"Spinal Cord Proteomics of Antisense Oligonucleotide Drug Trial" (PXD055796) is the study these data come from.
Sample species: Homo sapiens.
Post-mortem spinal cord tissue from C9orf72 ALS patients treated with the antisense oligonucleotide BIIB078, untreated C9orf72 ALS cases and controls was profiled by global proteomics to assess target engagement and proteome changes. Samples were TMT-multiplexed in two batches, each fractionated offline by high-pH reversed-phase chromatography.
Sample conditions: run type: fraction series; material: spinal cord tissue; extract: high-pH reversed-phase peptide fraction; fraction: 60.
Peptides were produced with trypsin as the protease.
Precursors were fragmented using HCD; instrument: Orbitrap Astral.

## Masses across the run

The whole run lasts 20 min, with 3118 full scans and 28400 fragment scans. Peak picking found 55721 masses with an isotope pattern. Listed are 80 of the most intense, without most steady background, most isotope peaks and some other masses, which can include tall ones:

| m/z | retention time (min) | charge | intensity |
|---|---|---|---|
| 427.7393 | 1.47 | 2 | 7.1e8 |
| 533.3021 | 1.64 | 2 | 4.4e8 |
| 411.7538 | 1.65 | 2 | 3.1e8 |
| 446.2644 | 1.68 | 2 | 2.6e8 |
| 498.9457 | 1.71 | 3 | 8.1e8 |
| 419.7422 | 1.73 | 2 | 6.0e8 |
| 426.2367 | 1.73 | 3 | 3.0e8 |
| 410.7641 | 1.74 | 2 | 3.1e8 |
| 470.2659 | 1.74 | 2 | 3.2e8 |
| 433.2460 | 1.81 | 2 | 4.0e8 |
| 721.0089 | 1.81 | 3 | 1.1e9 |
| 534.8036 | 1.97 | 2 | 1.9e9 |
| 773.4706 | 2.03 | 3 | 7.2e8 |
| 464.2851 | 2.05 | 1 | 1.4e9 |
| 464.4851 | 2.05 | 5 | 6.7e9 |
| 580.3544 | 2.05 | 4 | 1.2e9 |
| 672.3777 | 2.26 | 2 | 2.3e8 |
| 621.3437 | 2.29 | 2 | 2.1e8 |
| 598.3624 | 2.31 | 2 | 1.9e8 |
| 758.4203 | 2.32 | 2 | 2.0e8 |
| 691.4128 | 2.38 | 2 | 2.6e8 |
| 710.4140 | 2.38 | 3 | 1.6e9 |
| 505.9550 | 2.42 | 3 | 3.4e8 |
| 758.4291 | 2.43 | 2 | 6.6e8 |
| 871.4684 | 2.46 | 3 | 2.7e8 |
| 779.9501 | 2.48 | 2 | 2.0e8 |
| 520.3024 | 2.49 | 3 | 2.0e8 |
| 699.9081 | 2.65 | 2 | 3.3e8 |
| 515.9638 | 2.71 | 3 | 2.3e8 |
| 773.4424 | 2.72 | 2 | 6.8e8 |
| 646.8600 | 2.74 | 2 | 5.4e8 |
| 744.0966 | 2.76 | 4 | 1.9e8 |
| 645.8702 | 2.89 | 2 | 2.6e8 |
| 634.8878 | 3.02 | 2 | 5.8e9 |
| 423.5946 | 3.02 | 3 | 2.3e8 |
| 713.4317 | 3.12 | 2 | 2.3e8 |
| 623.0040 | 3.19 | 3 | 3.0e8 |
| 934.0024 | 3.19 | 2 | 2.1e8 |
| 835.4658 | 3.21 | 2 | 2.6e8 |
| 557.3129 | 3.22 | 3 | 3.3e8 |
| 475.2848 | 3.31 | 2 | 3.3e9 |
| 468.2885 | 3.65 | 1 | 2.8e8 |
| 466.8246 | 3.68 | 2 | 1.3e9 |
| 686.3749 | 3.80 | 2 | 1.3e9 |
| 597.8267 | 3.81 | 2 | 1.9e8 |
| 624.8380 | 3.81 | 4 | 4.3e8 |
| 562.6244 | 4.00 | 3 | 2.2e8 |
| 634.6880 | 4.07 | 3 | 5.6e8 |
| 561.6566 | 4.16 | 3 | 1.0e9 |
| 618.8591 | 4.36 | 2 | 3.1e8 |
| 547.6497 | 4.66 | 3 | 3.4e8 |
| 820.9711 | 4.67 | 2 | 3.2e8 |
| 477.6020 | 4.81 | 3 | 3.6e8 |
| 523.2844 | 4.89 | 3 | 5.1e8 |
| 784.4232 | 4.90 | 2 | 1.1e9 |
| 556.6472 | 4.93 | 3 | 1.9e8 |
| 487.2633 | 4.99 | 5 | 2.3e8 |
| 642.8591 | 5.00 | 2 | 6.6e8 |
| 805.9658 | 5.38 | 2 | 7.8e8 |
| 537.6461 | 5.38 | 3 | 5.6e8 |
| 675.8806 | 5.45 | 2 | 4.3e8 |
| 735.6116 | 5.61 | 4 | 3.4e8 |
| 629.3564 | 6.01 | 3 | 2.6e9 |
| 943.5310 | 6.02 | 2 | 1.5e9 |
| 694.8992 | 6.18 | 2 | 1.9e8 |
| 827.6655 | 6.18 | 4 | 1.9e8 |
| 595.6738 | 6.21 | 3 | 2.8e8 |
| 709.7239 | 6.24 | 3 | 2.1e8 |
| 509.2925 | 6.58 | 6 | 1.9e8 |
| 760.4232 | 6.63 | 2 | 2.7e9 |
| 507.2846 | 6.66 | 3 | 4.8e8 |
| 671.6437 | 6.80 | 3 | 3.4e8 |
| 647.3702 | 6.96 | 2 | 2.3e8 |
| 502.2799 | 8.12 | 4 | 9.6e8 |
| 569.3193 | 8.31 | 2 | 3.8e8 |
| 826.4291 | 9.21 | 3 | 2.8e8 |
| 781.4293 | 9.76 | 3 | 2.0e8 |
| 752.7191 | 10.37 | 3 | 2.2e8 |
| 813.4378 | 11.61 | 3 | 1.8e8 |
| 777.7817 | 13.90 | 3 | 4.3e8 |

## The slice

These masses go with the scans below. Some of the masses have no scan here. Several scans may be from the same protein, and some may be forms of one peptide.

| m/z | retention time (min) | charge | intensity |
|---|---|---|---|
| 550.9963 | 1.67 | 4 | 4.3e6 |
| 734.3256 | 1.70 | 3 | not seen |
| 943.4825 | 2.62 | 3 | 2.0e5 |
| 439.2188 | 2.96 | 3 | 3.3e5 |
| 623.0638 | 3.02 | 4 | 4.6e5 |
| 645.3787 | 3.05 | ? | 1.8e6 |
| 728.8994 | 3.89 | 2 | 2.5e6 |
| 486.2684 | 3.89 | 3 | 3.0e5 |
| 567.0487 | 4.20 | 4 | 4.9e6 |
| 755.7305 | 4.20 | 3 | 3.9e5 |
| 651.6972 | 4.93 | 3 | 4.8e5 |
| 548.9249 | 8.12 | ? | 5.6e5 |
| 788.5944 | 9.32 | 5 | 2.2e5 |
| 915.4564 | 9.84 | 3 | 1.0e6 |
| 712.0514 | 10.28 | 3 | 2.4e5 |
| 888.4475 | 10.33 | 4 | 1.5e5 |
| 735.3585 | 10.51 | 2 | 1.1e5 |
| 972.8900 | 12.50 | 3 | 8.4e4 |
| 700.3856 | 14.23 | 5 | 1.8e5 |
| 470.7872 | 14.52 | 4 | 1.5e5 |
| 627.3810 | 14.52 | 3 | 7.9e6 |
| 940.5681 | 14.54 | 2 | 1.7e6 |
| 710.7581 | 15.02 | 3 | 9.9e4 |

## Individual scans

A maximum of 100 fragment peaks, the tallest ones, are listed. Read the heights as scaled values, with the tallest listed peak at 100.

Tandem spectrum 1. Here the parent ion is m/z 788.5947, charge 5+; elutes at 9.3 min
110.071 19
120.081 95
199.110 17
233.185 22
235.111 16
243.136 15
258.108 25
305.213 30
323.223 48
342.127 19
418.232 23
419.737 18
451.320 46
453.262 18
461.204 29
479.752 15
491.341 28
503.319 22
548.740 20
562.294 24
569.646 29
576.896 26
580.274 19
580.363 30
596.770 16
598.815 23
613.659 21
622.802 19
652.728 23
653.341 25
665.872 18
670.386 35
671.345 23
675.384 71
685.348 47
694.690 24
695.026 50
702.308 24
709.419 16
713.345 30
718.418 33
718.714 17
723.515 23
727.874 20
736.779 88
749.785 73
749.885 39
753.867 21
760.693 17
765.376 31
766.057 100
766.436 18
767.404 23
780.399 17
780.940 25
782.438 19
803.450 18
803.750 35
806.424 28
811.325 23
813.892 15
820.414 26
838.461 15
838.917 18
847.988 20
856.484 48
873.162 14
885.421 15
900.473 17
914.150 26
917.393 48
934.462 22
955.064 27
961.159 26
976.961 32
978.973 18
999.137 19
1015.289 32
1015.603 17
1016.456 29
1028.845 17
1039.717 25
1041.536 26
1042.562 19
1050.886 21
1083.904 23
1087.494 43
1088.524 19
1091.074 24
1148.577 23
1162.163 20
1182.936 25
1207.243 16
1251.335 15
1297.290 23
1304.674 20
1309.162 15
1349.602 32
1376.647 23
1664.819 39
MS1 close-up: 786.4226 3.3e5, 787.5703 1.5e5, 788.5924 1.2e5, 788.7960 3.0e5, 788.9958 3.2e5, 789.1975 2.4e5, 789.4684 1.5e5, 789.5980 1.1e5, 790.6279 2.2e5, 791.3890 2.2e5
What it could be: {"[TMTpro]-HIDIHPENTHILDGNAVDLQAEC[Carbamidomethyl]DAFEEK[TMTpro]": "good"}
Protein: Glucosamine-6-phosphate deaminase 1 (GNPDA1, P46926)
Peak labels: 451.320 y1; 580.363 y2; 709.419 y3; 856.484 y4; 670.386 b3; 749.885 b10^2+; 806.424 b11^2+; 1041.536 b16^2+; 694.690 b16^3+; 1091.074 b17^2+; 1148.577 b18^2+; 766.057 b18^3+; 803.750 b19^3+; 1304.674 b21^2+; 838.461 y4-H2O; 419.737 y4-H2O^2+; 813.892 y11-NH3^2+; 110.071 imm H; 120.081 imm F; 305.213 tag ion; 695.026 b16^3+ iso1

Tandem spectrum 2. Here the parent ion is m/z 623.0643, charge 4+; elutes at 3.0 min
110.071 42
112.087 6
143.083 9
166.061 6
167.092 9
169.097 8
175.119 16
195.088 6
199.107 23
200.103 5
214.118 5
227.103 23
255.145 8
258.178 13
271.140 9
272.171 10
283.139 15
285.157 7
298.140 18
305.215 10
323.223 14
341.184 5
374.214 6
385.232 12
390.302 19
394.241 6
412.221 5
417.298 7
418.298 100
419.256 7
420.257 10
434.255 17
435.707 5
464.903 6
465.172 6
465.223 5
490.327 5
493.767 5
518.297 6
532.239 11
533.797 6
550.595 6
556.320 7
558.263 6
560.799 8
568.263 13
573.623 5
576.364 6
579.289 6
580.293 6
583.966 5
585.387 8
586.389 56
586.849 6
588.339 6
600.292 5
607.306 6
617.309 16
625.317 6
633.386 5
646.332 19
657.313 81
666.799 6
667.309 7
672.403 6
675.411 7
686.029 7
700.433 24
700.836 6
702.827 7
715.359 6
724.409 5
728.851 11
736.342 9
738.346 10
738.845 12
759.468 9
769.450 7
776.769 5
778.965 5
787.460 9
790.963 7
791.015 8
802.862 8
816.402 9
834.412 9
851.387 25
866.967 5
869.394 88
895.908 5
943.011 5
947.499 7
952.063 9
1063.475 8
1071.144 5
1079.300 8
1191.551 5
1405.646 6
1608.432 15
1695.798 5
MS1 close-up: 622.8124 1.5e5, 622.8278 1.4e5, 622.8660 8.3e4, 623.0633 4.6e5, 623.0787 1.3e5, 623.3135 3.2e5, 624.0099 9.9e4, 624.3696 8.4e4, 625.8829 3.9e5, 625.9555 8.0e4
What it could be: {"[TMTpro]-LPANSPEAAAAQGHPDGPC[Carbamidomethyl]APR via the M+1 peak": "firm"}
Protein: Sodium- and chloride-dependent glycine transporter 2 (SLC6A5, Q9Y345)
Peak labels: 175.119 y1; 272.171 y2; 600.292 y5; 657.313 y6; 869.394 y8; 1063.475 y10; 532.239 y10^2+; 1191.551 y11; 667.309 y13^2+; 702.827 y14^2+; 738.346 y15^2+; 802.862 y16^2+; 851.387 y17^2+; 418.298 b1; 586.389 b3; 700.433 b4; 787.460 b5; 255.145 y2-NH3; 769.450 b5-H2O; 390.302 a1; 759.468 a5; 143.083 internal AA; 167.092 internal GH-CO; 169.097 internal PA; 195.088 internal GH; 199.107 internal PE-CO; 200.103 internal AQ; 214.118 internal AAA; 227.103 internal PE; 271.140 internal AAQ; 283.139 internal PAN; 285.157 internal AAAA; 298.140 internal PEA; 110.071 imm H; 112.087 imm R-NH3; 305.215 tag ion; 738.845 y15^2+ iso1

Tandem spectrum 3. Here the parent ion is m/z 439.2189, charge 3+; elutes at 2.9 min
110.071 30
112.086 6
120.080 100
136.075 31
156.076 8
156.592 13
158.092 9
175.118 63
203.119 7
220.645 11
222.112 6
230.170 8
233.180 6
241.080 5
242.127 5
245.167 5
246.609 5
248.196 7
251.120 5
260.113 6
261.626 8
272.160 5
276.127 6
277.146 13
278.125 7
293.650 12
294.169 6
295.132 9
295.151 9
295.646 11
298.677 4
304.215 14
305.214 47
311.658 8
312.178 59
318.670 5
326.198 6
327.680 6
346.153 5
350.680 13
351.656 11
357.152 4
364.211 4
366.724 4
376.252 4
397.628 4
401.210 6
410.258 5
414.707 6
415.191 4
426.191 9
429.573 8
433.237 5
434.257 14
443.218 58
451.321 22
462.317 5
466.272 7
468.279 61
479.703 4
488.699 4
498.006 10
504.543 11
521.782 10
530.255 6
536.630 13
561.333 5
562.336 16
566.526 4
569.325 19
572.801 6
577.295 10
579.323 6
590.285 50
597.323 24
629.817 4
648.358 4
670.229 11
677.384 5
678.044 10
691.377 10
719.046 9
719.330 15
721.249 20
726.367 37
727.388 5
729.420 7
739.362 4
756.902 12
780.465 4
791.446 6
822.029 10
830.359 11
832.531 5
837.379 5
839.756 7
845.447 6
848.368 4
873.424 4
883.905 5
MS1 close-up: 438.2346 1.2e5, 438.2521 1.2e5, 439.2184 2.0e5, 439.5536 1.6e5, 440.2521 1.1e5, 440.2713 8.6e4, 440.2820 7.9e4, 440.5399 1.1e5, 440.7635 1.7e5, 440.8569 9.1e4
What it could be: {"[TMTpro]-YEEFMHR": "firm"}
Protein: Pyridine nucleotide-disulfide oxidoreductase domain-containing protein 2 (PYROXD2, Q8N2H3)
Peak labels: 175.118 y1; 312.178 y2; 156.592 y2^2+; 443.218 y3; 222.112 y3^2+; 590.285 y4; 295.646 y4^2+; 719.330 y5; 848.368 y6; 468.279 b1; 597.323 b2; 726.367 b3; 873.424 b4; 158.092 y1-NH3; 294.169 y2-H2O; 295.151 y2-NH3; 426.191 y3-NH3; 351.656 y5-NH3^2+; 830.359 y6-H2O; 569.325 a2; 110.071 imm H; 112.086 imm R-NH3; 120.080 imm F; 136.075 imm Y; 305.214 tag ion

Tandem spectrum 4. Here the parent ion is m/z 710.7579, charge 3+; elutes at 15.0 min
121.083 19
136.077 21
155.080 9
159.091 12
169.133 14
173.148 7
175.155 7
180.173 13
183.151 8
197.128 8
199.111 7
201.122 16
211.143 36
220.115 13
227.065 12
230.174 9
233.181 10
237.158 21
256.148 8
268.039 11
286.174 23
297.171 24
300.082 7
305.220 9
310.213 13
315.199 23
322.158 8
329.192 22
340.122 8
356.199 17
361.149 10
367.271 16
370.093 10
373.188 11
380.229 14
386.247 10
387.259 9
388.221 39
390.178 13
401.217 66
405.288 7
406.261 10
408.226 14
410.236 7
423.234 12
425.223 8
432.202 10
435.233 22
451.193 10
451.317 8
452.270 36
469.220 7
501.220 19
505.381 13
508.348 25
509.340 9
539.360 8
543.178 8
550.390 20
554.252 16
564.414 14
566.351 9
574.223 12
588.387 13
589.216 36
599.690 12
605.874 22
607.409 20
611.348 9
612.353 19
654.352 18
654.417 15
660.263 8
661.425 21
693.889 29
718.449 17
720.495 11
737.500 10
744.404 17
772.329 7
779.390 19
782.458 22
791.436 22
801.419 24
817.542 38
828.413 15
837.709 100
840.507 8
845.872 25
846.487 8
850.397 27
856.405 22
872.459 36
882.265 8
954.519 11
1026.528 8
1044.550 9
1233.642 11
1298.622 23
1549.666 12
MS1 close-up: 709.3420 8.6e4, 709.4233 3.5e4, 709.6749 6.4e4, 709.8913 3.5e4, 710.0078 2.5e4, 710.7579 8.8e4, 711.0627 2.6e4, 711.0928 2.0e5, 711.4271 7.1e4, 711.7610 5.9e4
What it could be: {"[TMTpro]-YWFAATVAVPLVGK[TMTpro]": "good"}
Protein: Derlin-1 (DERL1, Q9BUN8)
Peak labels: 451.317 y1; 508.348 y2; 607.409 y3; 720.495 y4; 817.542 y5; 654.352 b2; 801.419 b3; 872.459 b4; 1044.550 b6; 1026.528 b6-H2O; 136.077 imm Y; 159.091 imm W

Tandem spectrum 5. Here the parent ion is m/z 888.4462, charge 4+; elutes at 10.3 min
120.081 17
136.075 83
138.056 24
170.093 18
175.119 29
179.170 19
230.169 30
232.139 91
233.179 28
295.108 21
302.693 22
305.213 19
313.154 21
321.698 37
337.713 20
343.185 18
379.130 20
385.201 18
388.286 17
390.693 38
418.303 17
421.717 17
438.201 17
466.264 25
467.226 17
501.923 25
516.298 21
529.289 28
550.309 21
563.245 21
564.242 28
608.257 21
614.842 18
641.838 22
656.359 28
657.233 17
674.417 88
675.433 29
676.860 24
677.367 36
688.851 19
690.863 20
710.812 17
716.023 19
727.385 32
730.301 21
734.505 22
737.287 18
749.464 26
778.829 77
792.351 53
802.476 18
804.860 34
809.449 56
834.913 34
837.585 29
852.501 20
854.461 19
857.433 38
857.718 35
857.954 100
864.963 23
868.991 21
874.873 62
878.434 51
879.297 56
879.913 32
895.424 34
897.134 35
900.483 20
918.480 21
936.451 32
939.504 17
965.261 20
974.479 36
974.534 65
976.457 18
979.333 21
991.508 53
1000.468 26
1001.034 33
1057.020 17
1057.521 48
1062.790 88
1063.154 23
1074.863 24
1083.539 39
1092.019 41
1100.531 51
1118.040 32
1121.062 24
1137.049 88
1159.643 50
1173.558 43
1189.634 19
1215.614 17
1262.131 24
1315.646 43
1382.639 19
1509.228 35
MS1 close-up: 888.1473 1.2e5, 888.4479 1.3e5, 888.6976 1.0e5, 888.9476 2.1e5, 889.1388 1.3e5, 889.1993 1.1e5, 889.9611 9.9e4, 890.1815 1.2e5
What it could be: {"[TMTpro]-LGAGALN[Deamidated]AGSYASLEDTSDK[TMTpro]LDGTASEDGR": "good"}
Protein: CLIP-associating protein 2 (CLASP2, O75122)
Peak labels: 175.119 y1; 232.139 y2; 563.245 y5; 792.351 y8; 878.434 y14^2+; 1000.468 y16^2+; 1057.020 y17^2+; 1100.531 y18^2+; 1382.639 y24^2+; 418.303 b1; 674.417 b5; 1092.019 y18-NH3^2+; 136.075 imm Y; 305.213 tag ion

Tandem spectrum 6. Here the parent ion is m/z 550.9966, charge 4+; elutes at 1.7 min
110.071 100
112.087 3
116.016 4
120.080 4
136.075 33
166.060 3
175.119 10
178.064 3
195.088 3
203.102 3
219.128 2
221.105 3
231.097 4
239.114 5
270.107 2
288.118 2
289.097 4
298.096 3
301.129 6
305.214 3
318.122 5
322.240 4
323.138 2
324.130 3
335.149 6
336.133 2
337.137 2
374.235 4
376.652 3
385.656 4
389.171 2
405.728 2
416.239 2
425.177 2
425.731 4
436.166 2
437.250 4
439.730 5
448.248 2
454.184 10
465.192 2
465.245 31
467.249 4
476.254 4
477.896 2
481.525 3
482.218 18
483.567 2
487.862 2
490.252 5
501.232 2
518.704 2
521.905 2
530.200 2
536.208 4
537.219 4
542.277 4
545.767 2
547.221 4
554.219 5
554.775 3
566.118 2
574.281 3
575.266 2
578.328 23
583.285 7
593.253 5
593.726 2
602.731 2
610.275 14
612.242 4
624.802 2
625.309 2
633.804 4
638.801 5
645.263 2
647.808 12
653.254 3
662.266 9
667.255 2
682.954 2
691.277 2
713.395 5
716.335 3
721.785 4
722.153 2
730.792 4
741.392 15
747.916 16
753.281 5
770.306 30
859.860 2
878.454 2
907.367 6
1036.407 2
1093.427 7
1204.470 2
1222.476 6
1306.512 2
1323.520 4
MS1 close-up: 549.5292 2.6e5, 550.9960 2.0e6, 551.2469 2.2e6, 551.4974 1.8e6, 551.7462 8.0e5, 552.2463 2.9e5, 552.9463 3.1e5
What it could be: {"[TMTpro]-C[Carbamidomethyl]LYHTEGEHC[Carbamidomethyl]QFC[Carbamidomethyl]R": "firm"}
Protein: Laminin subunit beta-1 (LAMB1, P07942)
Peak labels: 175.119 y1; 335.149 y2; 482.218 y3; 610.275 y4; 770.306 y5; 385.656 y5^2+; 907.367 y6; 454.184 y6^2+; 1036.407 y7; 518.704 y7^2+; 1093.427 y8; 547.221 y8^2+; 1222.476 y9; 1323.520 y10; 662.266 y10^2+; 730.792 y11^2+; 465.245 b1; 578.328 b2; 741.392 b3; 878.454 b4; 439.730 b4^2+; 490.252 b5^2+; 554.775 b6^2+; 583.285 b7^2+; 647.808 b8^2+; 716.335 b9^2+; 477.896 b9^3+; 318.122 y2-NH3; 465.192 y3-NH3; 593.253 y4-NH3; 753.281 y5-NH3; 1204.470 y9-H2O; 602.731 y9-H2O^2+; 653.254 y10-H2O^2+; 721.785 y11-H2O^2+; 859.860 y13-H2O^2+; 545.767 b6-H2O^2+; 574.281 b7-H2O^2+; 638.801 b8-H2O^2+; 437.250 a1; 713.395 a3; 203.102 internal TE-CO; 221.105 internal HT-H2O; 231.097 internal TE; 239.114 internal HT; 270.107 internal TEG-H2O; 288.118 internal TEG; 289.097 internal C[Carbamidomethyl]Q; 298.096 internal HC[Carbamidomethyl]; 301.129 internal YH; 324.130 internal GEH; 425.177 internal HTEG; 436.166 internal C[Carbamidomethyl]QF; 110.071 imm H; 112.087 imm R-NH3; 120.080 imm F; 136.075 imm Y; 305.214 tag ion

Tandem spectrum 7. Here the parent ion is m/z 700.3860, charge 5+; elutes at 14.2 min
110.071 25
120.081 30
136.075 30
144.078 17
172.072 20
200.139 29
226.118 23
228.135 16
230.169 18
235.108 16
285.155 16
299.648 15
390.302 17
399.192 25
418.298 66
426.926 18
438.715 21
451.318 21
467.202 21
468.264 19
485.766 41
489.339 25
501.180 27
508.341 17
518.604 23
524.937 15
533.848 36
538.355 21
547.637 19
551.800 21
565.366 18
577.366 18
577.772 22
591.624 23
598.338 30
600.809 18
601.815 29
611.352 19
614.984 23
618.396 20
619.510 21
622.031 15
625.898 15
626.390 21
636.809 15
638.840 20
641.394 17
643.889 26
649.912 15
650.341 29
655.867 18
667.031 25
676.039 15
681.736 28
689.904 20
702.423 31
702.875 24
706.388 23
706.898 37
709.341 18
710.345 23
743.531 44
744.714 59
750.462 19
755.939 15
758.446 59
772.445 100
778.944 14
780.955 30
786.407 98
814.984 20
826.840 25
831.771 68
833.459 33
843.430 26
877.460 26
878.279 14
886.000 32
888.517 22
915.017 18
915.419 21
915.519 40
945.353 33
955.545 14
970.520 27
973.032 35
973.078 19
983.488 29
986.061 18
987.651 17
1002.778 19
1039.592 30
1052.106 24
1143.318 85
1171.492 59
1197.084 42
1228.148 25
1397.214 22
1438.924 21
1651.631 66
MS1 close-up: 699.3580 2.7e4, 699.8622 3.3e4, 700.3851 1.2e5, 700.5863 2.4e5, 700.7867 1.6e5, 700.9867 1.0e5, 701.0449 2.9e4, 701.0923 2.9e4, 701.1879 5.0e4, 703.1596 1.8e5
What it could be: {"[TMTpro]-ILVLVSHSQDFLNGVC[Carbamidomethyl]TNIIHMHNK[TMTpro]": "firm"}
Protein: ATP-binding cassette sub-family F member 2 (ABCF2, Q9UG63)
Peak labels: 451.318 y1; 565.366 y2; 702.423 y3; 833.459 y4; 970.520 y5; 485.766 y5^2+; 655.867 y8^2+; 706.388 y9^2+; 786.407 y10^2+; 418.298 b1; 743.531 b4; 533.848 b7^2+; 577.366 b8^2+; 641.394 b9^2+; 772.445 b11^2+; 886.000 b13^2+; 689.904 b10-H2O^2+; 955.545 b15-NH3^2+; 390.302 a1; 285.155 internal LNG; 110.071 imm H; 120.081 imm F

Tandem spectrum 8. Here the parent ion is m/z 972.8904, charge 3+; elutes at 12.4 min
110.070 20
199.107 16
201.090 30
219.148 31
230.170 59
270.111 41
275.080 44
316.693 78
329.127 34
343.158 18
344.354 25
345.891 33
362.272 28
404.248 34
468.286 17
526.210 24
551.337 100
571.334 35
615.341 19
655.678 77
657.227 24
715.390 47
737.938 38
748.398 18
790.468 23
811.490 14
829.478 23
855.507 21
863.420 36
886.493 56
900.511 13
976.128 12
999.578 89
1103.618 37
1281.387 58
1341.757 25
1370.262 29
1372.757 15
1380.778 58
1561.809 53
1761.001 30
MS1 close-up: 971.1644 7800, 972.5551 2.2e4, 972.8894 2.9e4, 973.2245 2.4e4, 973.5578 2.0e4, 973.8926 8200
What it could be: {"[TMTpro]-YFTLGLPTGSTPLGC[Carbamidomethyl]YK[TMTpro]K[TMTpro] via the M+1 peak": "fair"}
Protein: Glucosamine-6-phosphate deaminase 1 (GNPDA1, P46926) (or a close relative), if the peptide is right
Peak labels: 468.286 b1; 615.341 b2; 829.478 b4; 886.493 b5; 999.578 b6; 1341.757 b10

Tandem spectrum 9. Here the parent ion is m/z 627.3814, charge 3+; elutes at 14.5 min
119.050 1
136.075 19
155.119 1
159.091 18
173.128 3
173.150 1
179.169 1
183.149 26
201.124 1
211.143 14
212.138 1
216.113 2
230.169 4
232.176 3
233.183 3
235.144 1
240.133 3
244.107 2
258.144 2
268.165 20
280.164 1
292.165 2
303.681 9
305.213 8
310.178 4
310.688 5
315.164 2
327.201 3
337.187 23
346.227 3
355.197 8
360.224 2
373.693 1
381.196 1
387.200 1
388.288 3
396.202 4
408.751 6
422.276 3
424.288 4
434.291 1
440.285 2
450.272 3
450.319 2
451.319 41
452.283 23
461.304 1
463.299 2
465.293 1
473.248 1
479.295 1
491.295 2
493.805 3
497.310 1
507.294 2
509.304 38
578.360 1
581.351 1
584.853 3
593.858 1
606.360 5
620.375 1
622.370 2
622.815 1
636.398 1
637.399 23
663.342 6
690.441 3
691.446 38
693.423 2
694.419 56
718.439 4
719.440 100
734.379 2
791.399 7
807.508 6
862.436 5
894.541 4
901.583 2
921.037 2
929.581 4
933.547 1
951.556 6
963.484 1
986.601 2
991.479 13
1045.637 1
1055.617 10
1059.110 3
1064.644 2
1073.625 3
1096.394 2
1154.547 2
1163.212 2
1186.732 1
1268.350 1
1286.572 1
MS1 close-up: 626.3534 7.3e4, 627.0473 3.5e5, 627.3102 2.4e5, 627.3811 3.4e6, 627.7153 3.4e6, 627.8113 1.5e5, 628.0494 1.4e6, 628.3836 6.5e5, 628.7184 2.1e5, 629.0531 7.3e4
What it could be: {"[TMTpro]-FGPIPLGSLGWK[TMTpro]": "firm"}
Protein: NADH dehydrogenase [ubiquinone] 1 alpha subcomplex subunit 9, mitochondrial (NDUFA9, Q16795)
Peak labels: 451.319 y1; 637.399 y2; 694.419 y3; 807.508 y4; 894.541 y5; 951.556 y6; 1064.644 y7; 581.351 y8^2+; 452.283 b1; 509.304 b2; 606.360 b3; 719.440 b4; 929.581 b6; 986.601 b7; 1073.625 b8; 1186.732 b9; 434.291 y1-NH3; 620.375 y2-NH3; 310.688 y2-NH3^2+; 933.547 y6-H2O; 491.295 b2-H2O; 1055.617 b8-H2O; 424.288 a1; 578.360 a3; 691.446 a4; 901.583 a6; 1045.637 a8; 173.128 internal SL-CO; 183.149 internal PI-CO; 201.124 internal SL; 211.143 internal PI; 216.113 internal GW-CO; 240.133 internal LGS-H2O; 244.107 internal GW; 258.144 internal LGS; 268.165 internal GPI; 315.164 internal GSLG; 355.197 internal PLGS; 159.091 imm W; 305.213 tag ion

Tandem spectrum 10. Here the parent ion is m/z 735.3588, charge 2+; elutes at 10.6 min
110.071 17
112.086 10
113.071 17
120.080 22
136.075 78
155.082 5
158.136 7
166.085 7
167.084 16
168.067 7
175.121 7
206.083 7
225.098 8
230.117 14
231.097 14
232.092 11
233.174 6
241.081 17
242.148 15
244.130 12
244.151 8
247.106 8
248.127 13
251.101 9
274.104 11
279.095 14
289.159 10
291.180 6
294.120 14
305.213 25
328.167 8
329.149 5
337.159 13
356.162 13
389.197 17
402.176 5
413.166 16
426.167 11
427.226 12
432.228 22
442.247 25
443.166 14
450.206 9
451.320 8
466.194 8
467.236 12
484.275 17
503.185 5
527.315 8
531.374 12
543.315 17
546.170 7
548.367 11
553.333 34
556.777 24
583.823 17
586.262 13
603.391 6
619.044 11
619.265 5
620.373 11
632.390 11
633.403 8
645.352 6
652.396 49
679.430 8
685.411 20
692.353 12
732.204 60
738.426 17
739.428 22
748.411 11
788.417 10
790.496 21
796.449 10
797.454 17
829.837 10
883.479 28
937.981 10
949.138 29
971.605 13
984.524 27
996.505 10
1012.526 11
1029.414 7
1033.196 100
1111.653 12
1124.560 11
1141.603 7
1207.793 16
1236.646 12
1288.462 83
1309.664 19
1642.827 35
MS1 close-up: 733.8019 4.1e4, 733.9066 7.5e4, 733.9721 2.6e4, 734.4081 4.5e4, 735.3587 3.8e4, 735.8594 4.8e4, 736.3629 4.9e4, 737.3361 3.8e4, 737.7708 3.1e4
What it could be: {"[TMTpro]-TFVSGSEEYF": "good"}
Protein: Sodium- and chloride-dependent glycine transporter 2 (SLC6A5, Q9Y345)
Peak labels: 166.085 y1; 329.149 y2; 553.333 b2; 652.396 b3; 739.428 b4; 796.449 b5; 883.479 b6; 1012.526 b7; 984.524 a7; 120.080 imm F; 136.075 imm Y; 305.213 tag ion

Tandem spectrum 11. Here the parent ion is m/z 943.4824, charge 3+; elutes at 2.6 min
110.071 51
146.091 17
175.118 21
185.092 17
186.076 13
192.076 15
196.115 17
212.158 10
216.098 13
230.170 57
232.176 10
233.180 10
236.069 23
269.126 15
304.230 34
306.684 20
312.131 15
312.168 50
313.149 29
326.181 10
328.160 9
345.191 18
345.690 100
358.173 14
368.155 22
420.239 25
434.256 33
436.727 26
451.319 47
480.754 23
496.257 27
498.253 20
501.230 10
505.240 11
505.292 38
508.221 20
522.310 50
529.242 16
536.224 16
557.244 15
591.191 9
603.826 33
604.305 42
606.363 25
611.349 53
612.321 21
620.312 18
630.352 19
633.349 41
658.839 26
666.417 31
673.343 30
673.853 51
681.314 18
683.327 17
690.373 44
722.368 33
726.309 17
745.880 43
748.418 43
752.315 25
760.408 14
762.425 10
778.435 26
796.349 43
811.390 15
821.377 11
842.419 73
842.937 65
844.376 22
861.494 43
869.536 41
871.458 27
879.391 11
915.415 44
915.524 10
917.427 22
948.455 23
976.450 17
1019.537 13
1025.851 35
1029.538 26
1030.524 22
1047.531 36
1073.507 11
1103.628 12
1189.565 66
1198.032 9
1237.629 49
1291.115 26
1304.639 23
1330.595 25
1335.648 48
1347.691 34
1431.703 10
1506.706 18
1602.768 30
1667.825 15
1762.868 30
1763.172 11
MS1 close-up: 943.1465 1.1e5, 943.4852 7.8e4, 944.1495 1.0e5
What it could be: {"[TMTpro]-EAQGAQASPPPGSSGPGN[Deamidated]ALHC[Carbamidomethyl]K[TMTpro] via the M+1 peak": "good"}
Protein: Sodium- and chloride-dependent glycine transporter 2 (SLC6A5, Q9Y345)
Peak labels: 451.319 y1; 611.349 y2; 748.418 y3; 861.494 y4; 673.343 y10^2+; 842.419 y14^2+; 434.256 b1; 505.292 b2; 633.349 b3; 690.373 b4; 1047.531 b8; 871.458 b6-H2O; 1029.538 b8-H2O; 1030.524 b8-NH3; 1762.868 b17-H2O; 1019.537 a8; 328.160 internal AQGA; 358.173 internal AQAS; 110.071 imm H

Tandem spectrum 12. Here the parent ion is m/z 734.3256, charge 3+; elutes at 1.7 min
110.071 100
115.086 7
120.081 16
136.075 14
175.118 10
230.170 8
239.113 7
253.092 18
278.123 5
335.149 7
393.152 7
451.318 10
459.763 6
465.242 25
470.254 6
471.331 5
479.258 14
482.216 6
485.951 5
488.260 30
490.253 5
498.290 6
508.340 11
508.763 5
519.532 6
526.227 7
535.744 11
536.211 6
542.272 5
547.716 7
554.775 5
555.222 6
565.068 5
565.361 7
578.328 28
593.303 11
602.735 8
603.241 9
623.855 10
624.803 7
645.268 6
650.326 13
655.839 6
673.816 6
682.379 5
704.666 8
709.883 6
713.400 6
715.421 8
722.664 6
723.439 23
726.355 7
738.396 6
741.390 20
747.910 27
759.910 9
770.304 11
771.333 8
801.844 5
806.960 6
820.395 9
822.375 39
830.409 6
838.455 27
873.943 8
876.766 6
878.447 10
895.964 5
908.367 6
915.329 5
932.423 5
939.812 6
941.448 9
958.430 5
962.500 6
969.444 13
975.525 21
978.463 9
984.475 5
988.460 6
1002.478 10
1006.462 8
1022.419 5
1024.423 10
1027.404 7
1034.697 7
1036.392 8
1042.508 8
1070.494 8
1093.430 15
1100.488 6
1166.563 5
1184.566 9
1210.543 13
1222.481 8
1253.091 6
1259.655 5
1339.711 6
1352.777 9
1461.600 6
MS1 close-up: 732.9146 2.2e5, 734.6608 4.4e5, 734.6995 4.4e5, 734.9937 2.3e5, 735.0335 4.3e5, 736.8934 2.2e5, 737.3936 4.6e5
Same neutral mass as scan 6, in a different charge state and at about the same time. Recurring here: scan 6's b5^2+, b6^2+, y1, y2, y3, y5, y8 and y9.
What it could be: {"[TMTpro]-C[Carbamidomethyl]LYHTEGEHC[Carbamidomethyl]QFC[Carbamidomethyl]R": "firm"}
Protein: Laminin subunit beta-1 (LAMB1, P07942)
Peak labels: 175.118 y1; 335.149 y2; 482.216 y3; 770.304 y5; 1093.430 y8; 1222.481 y9; 465.242 b1; 578.328 b2; 741.390 b3; 878.447 b4; 490.253 b5^2+; 554.775 b6^2+; 602.735 y9-H2O^2+; 713.400 a3; 110.071 imm H; 120.081 imm F; 136.075 imm Y; 603.241 y9-H2O^2+ iso1

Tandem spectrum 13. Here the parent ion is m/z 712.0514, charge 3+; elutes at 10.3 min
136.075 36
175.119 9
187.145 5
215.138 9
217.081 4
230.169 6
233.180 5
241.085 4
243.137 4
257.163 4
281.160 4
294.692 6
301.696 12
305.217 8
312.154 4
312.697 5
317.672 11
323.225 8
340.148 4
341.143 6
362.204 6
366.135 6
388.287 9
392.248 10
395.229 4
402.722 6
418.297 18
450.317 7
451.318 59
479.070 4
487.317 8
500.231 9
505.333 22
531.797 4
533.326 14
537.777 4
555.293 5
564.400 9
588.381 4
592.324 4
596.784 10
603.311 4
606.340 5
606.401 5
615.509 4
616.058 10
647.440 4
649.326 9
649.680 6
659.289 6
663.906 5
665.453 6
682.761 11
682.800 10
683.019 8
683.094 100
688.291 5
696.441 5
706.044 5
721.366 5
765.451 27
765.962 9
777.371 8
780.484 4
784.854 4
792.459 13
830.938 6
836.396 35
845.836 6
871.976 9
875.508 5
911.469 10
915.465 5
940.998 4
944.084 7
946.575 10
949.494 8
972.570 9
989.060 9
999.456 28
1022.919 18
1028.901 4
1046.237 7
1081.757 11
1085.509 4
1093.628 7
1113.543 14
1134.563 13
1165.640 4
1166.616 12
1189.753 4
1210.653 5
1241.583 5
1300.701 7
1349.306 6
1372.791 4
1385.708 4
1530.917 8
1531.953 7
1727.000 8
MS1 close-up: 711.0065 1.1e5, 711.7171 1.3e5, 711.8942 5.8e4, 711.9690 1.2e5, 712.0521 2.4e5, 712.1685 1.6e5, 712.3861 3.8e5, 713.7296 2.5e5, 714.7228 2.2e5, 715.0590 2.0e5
What it could be: {"[TMTpro]-EEASDYLELDTIK[TMTpro]": "firm"}
Protein: Endoplasmin (HSP90B1, P14625)
Peak labels: 451.318 y1; 564.400 y2; 665.453 y3; 780.484 y4; 721.366 b4; 836.396 b5; 999.456 b6; 1241.583 b8; 647.440 y3-H2O; 606.340 a3; 706.044 precursor-H2O^3+; 136.075 imm Y

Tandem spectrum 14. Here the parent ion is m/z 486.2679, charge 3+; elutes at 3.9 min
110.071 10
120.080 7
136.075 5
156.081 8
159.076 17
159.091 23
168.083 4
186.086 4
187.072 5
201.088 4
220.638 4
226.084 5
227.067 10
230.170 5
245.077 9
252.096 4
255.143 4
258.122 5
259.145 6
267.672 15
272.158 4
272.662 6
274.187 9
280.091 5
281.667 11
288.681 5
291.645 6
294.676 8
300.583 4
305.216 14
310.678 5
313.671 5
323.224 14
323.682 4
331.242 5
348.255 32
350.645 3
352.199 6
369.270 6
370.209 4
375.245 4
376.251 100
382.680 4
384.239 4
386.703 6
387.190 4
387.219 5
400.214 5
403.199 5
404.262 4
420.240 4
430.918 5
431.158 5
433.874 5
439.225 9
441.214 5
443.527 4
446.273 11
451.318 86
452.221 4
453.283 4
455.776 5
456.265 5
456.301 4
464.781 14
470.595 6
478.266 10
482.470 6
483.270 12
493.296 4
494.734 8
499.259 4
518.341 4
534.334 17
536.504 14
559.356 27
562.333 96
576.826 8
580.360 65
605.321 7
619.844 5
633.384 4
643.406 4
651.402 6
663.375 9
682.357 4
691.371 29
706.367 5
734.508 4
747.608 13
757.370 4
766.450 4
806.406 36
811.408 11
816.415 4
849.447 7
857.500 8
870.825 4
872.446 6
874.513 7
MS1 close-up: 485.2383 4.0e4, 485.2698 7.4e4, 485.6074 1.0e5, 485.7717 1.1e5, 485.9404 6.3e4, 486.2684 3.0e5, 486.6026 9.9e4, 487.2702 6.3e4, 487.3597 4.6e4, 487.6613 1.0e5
What it could be: {"[TMTpro]-AWEDAEK[TMTpro]": "firm"}
Protein: Neurocan core protein (NCAN, O14594)
Peak labels: 451.318 y1; 580.360 y2; 651.402 y3; 376.251 b1; 562.333 b2; 691.371 b3; 806.406 b4; 633.384 y3-H2O; 439.225 y5-H2O^2+; 348.255 a1; 534.334 a2; 663.375 a3; 159.076 internal DA-CO; 187.072 internal DA; 201.088 internal AE; 227.067 internal ED-H2O; 245.077 internal ED; 431.158 internal WED; 159.091 imm W; 305.216 tag ion

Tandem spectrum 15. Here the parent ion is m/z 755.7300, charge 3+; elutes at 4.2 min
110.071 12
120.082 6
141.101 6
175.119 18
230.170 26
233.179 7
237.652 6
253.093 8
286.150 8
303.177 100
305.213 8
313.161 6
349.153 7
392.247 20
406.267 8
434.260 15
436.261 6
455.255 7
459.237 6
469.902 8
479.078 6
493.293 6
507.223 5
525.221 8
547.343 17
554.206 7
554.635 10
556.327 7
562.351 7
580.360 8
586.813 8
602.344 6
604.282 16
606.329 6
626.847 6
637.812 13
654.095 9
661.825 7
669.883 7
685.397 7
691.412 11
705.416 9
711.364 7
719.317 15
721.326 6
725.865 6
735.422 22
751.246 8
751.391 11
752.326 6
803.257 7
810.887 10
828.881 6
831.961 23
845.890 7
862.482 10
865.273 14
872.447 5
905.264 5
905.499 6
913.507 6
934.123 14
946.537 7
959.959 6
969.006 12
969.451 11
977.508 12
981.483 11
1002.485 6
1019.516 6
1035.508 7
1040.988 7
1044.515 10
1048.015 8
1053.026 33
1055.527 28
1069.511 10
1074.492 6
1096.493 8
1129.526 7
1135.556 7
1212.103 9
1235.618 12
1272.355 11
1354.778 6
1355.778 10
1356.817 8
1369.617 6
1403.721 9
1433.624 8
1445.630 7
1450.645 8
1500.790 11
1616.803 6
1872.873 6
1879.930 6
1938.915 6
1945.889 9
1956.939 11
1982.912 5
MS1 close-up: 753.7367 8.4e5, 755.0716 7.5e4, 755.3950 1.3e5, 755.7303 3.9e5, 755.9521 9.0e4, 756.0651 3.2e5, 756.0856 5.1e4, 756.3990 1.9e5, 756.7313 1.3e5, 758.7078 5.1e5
What it could be: {"[TMTpro]-EILSDDK[TMTpro]HDWDQR": "firm"}
Protein: CLIP-associating protein 2 (CLASP2, O75122)
Peak labels: 175.119 y1; 303.177 y2; 604.282 y4; 719.317 y5; 1403.721 y8; 434.260 b1; 547.343 b2; 862.482 b5; 977.508 b6; 705.416 b7^2+; 286.150 y2-NH3; 406.267 a1; 685.397 internal DK[TMTpro]H; 110.071 imm H; 305.213 tag ion

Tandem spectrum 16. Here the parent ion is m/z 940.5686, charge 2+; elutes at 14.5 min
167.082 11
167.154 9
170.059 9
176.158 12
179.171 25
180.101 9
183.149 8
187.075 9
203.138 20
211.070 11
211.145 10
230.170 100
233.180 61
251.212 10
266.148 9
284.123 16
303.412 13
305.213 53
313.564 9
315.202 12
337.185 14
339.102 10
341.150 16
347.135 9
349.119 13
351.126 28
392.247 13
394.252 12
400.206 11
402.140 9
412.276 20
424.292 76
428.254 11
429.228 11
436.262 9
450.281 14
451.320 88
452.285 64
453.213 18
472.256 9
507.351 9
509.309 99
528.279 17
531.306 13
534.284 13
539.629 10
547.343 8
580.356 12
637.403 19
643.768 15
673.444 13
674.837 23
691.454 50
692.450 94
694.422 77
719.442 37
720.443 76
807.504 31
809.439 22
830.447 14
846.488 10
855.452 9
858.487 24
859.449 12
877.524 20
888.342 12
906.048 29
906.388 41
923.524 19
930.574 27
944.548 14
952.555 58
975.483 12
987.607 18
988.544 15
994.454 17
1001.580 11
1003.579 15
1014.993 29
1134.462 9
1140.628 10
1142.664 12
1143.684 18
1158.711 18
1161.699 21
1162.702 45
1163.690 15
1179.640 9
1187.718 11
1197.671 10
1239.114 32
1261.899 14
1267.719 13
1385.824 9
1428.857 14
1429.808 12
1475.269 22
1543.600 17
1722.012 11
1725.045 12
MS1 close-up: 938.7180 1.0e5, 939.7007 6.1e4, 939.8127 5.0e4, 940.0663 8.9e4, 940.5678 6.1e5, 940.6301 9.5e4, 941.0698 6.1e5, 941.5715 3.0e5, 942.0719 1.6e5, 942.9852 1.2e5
Same neutral mass as scan 9, at another charge and at about the same time. The peaks in common include that scan's b1, b2, b4, y1, y2, y3 and y4.
What it could be: {"[TMTpro]-FGPIPLGSLGWK[TMTpro]": "firm"}
Protein: NADH dehydrogenase [ubiquinone] 1 alpha subcomplex subunit 9, mitochondrial (NDUFA9, Q16795)
Peak labels: 451.320 y1; 637.403 y2; 694.422 y3; 807.504 y4; 1161.699 y8; 1428.857 y11; 452.285 b1; 509.309 b2; 719.442 b4; 1429.808 b11; 877.524 y5-NH3; 1143.684 y8-H2O; 424.292 a1; 305.213 tag ion

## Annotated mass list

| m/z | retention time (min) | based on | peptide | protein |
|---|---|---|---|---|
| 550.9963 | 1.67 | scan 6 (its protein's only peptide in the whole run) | [TMTpro]-C[Carbamidomethyl]LYHTEGEHC[Carbamidomethyl]QFC[Carbamidomethyl]R | LAMB1 (rests on one peptide) |
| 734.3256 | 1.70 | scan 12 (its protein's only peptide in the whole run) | [TMTpro]-C[Carbamidomethyl]LYHTEGEHC[Carbamidomethyl]QFC[Carbamidomethyl]R | LAMB1 (rests on one peptide) |
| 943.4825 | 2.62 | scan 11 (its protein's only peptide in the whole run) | [TMTpro]-EAQGAQASPPPGSSGPGN[Deamidated]ALHC[Carbamidomethyl]K[TMTpro] via the M+1 peak | SLC6A5 (rests on one peptide) |
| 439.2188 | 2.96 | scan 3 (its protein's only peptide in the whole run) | [TMTpro]-YEEFMHR | PYROXD2 (rests on one peptide) |
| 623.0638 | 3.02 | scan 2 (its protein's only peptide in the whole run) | [TMTpro]-LPANSPEAAAAQGHPDGPC[Carbamidomethyl]APR via the M+1 peak | SLC6A5 (rests on one peptide) |
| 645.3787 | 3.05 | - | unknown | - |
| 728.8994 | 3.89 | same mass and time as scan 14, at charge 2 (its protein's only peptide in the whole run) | [TMTpro]-AWEDAEK[TMTpro] | NCAN (rests on one peptide) |
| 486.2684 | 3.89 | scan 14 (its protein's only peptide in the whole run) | [TMTpro]-AWEDAEK[TMTpro] | NCAN (rests on one peptide) |
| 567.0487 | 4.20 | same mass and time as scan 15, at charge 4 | [TMTpro]-EILSDDK[TMTpro]HDWDQR | CLASP2 |
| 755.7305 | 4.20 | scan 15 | [TMTpro]-EILSDDK[TMTpro]HDWDQR | CLASP2 |
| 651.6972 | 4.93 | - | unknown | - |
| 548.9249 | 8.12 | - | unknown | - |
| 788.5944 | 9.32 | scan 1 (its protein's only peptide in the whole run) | [TMTpro]-HIDIHPENTHILDGNAVDLQAEC[Carbamidomethyl]DAFEEK[TMTpro] | GNPDA1 (rests on one peptide) |
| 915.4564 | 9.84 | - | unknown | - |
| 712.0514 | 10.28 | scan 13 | [TMTpro]-EEASDYLELDTIK[TMTpro] | HSP90B1 |
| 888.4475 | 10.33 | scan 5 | [TMTpro]-LGAGALN[Deamidated]AGSYASLEDTSDK[TMTpro]LDGTASEDGR | CLASP2 |
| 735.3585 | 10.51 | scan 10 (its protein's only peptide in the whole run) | [TMTpro]-TFVSGSEEYF | SLC6A5 (rests on one peptide) |
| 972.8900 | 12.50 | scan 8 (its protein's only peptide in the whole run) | [TMTpro]-YFTLGLPTGSTPLGC[Carbamidomethyl]YK[TMTpro]K[TMTpro] via the M+1 peak (uncertain) | GNPDA1 (or a close relative), if the peptide is right (rests on one peptide) |
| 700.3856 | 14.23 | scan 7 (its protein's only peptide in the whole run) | [TMTpro]-ILVLVSHSQDFLNGVC[Carbamidomethyl]TNIIHMHNK[TMTpro] | ABCF2 (rests on one peptide) |
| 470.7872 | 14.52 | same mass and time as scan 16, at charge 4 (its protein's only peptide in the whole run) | [TMTpro]-FGPIPLGSLGWK[TMTpro] | NDUFA9 (rests on one peptide) |
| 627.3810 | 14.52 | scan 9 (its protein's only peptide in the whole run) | [TMTpro]-FGPIPLGSLGWK[TMTpro] | NDUFA9 (rests on one peptide) |
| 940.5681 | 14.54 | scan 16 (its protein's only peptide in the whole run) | [TMTpro]-FGPIPLGSLGWK[TMTpro] | NDUFA9 (rests on one peptide) |
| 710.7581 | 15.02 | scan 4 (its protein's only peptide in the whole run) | [TMTpro]-YWFAATVAVPLVGK[TMTpro] | DERL1 (rests on one peptide) |

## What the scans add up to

- Scans 2, 10 and 11: 3 peptides of Sodium- and chloride-dependent glycine transporter 2 (SLC6A5, Q9Y345). These scans cover residues 12-33, 99-121 and 366-375 of its 797 residues.
- Scans 5 and 15: 2 peptides of CLIP-associating protein 2 (CLASP2, O75122). These scans cover residues 97-109 and 395-424 of its 1294 residues.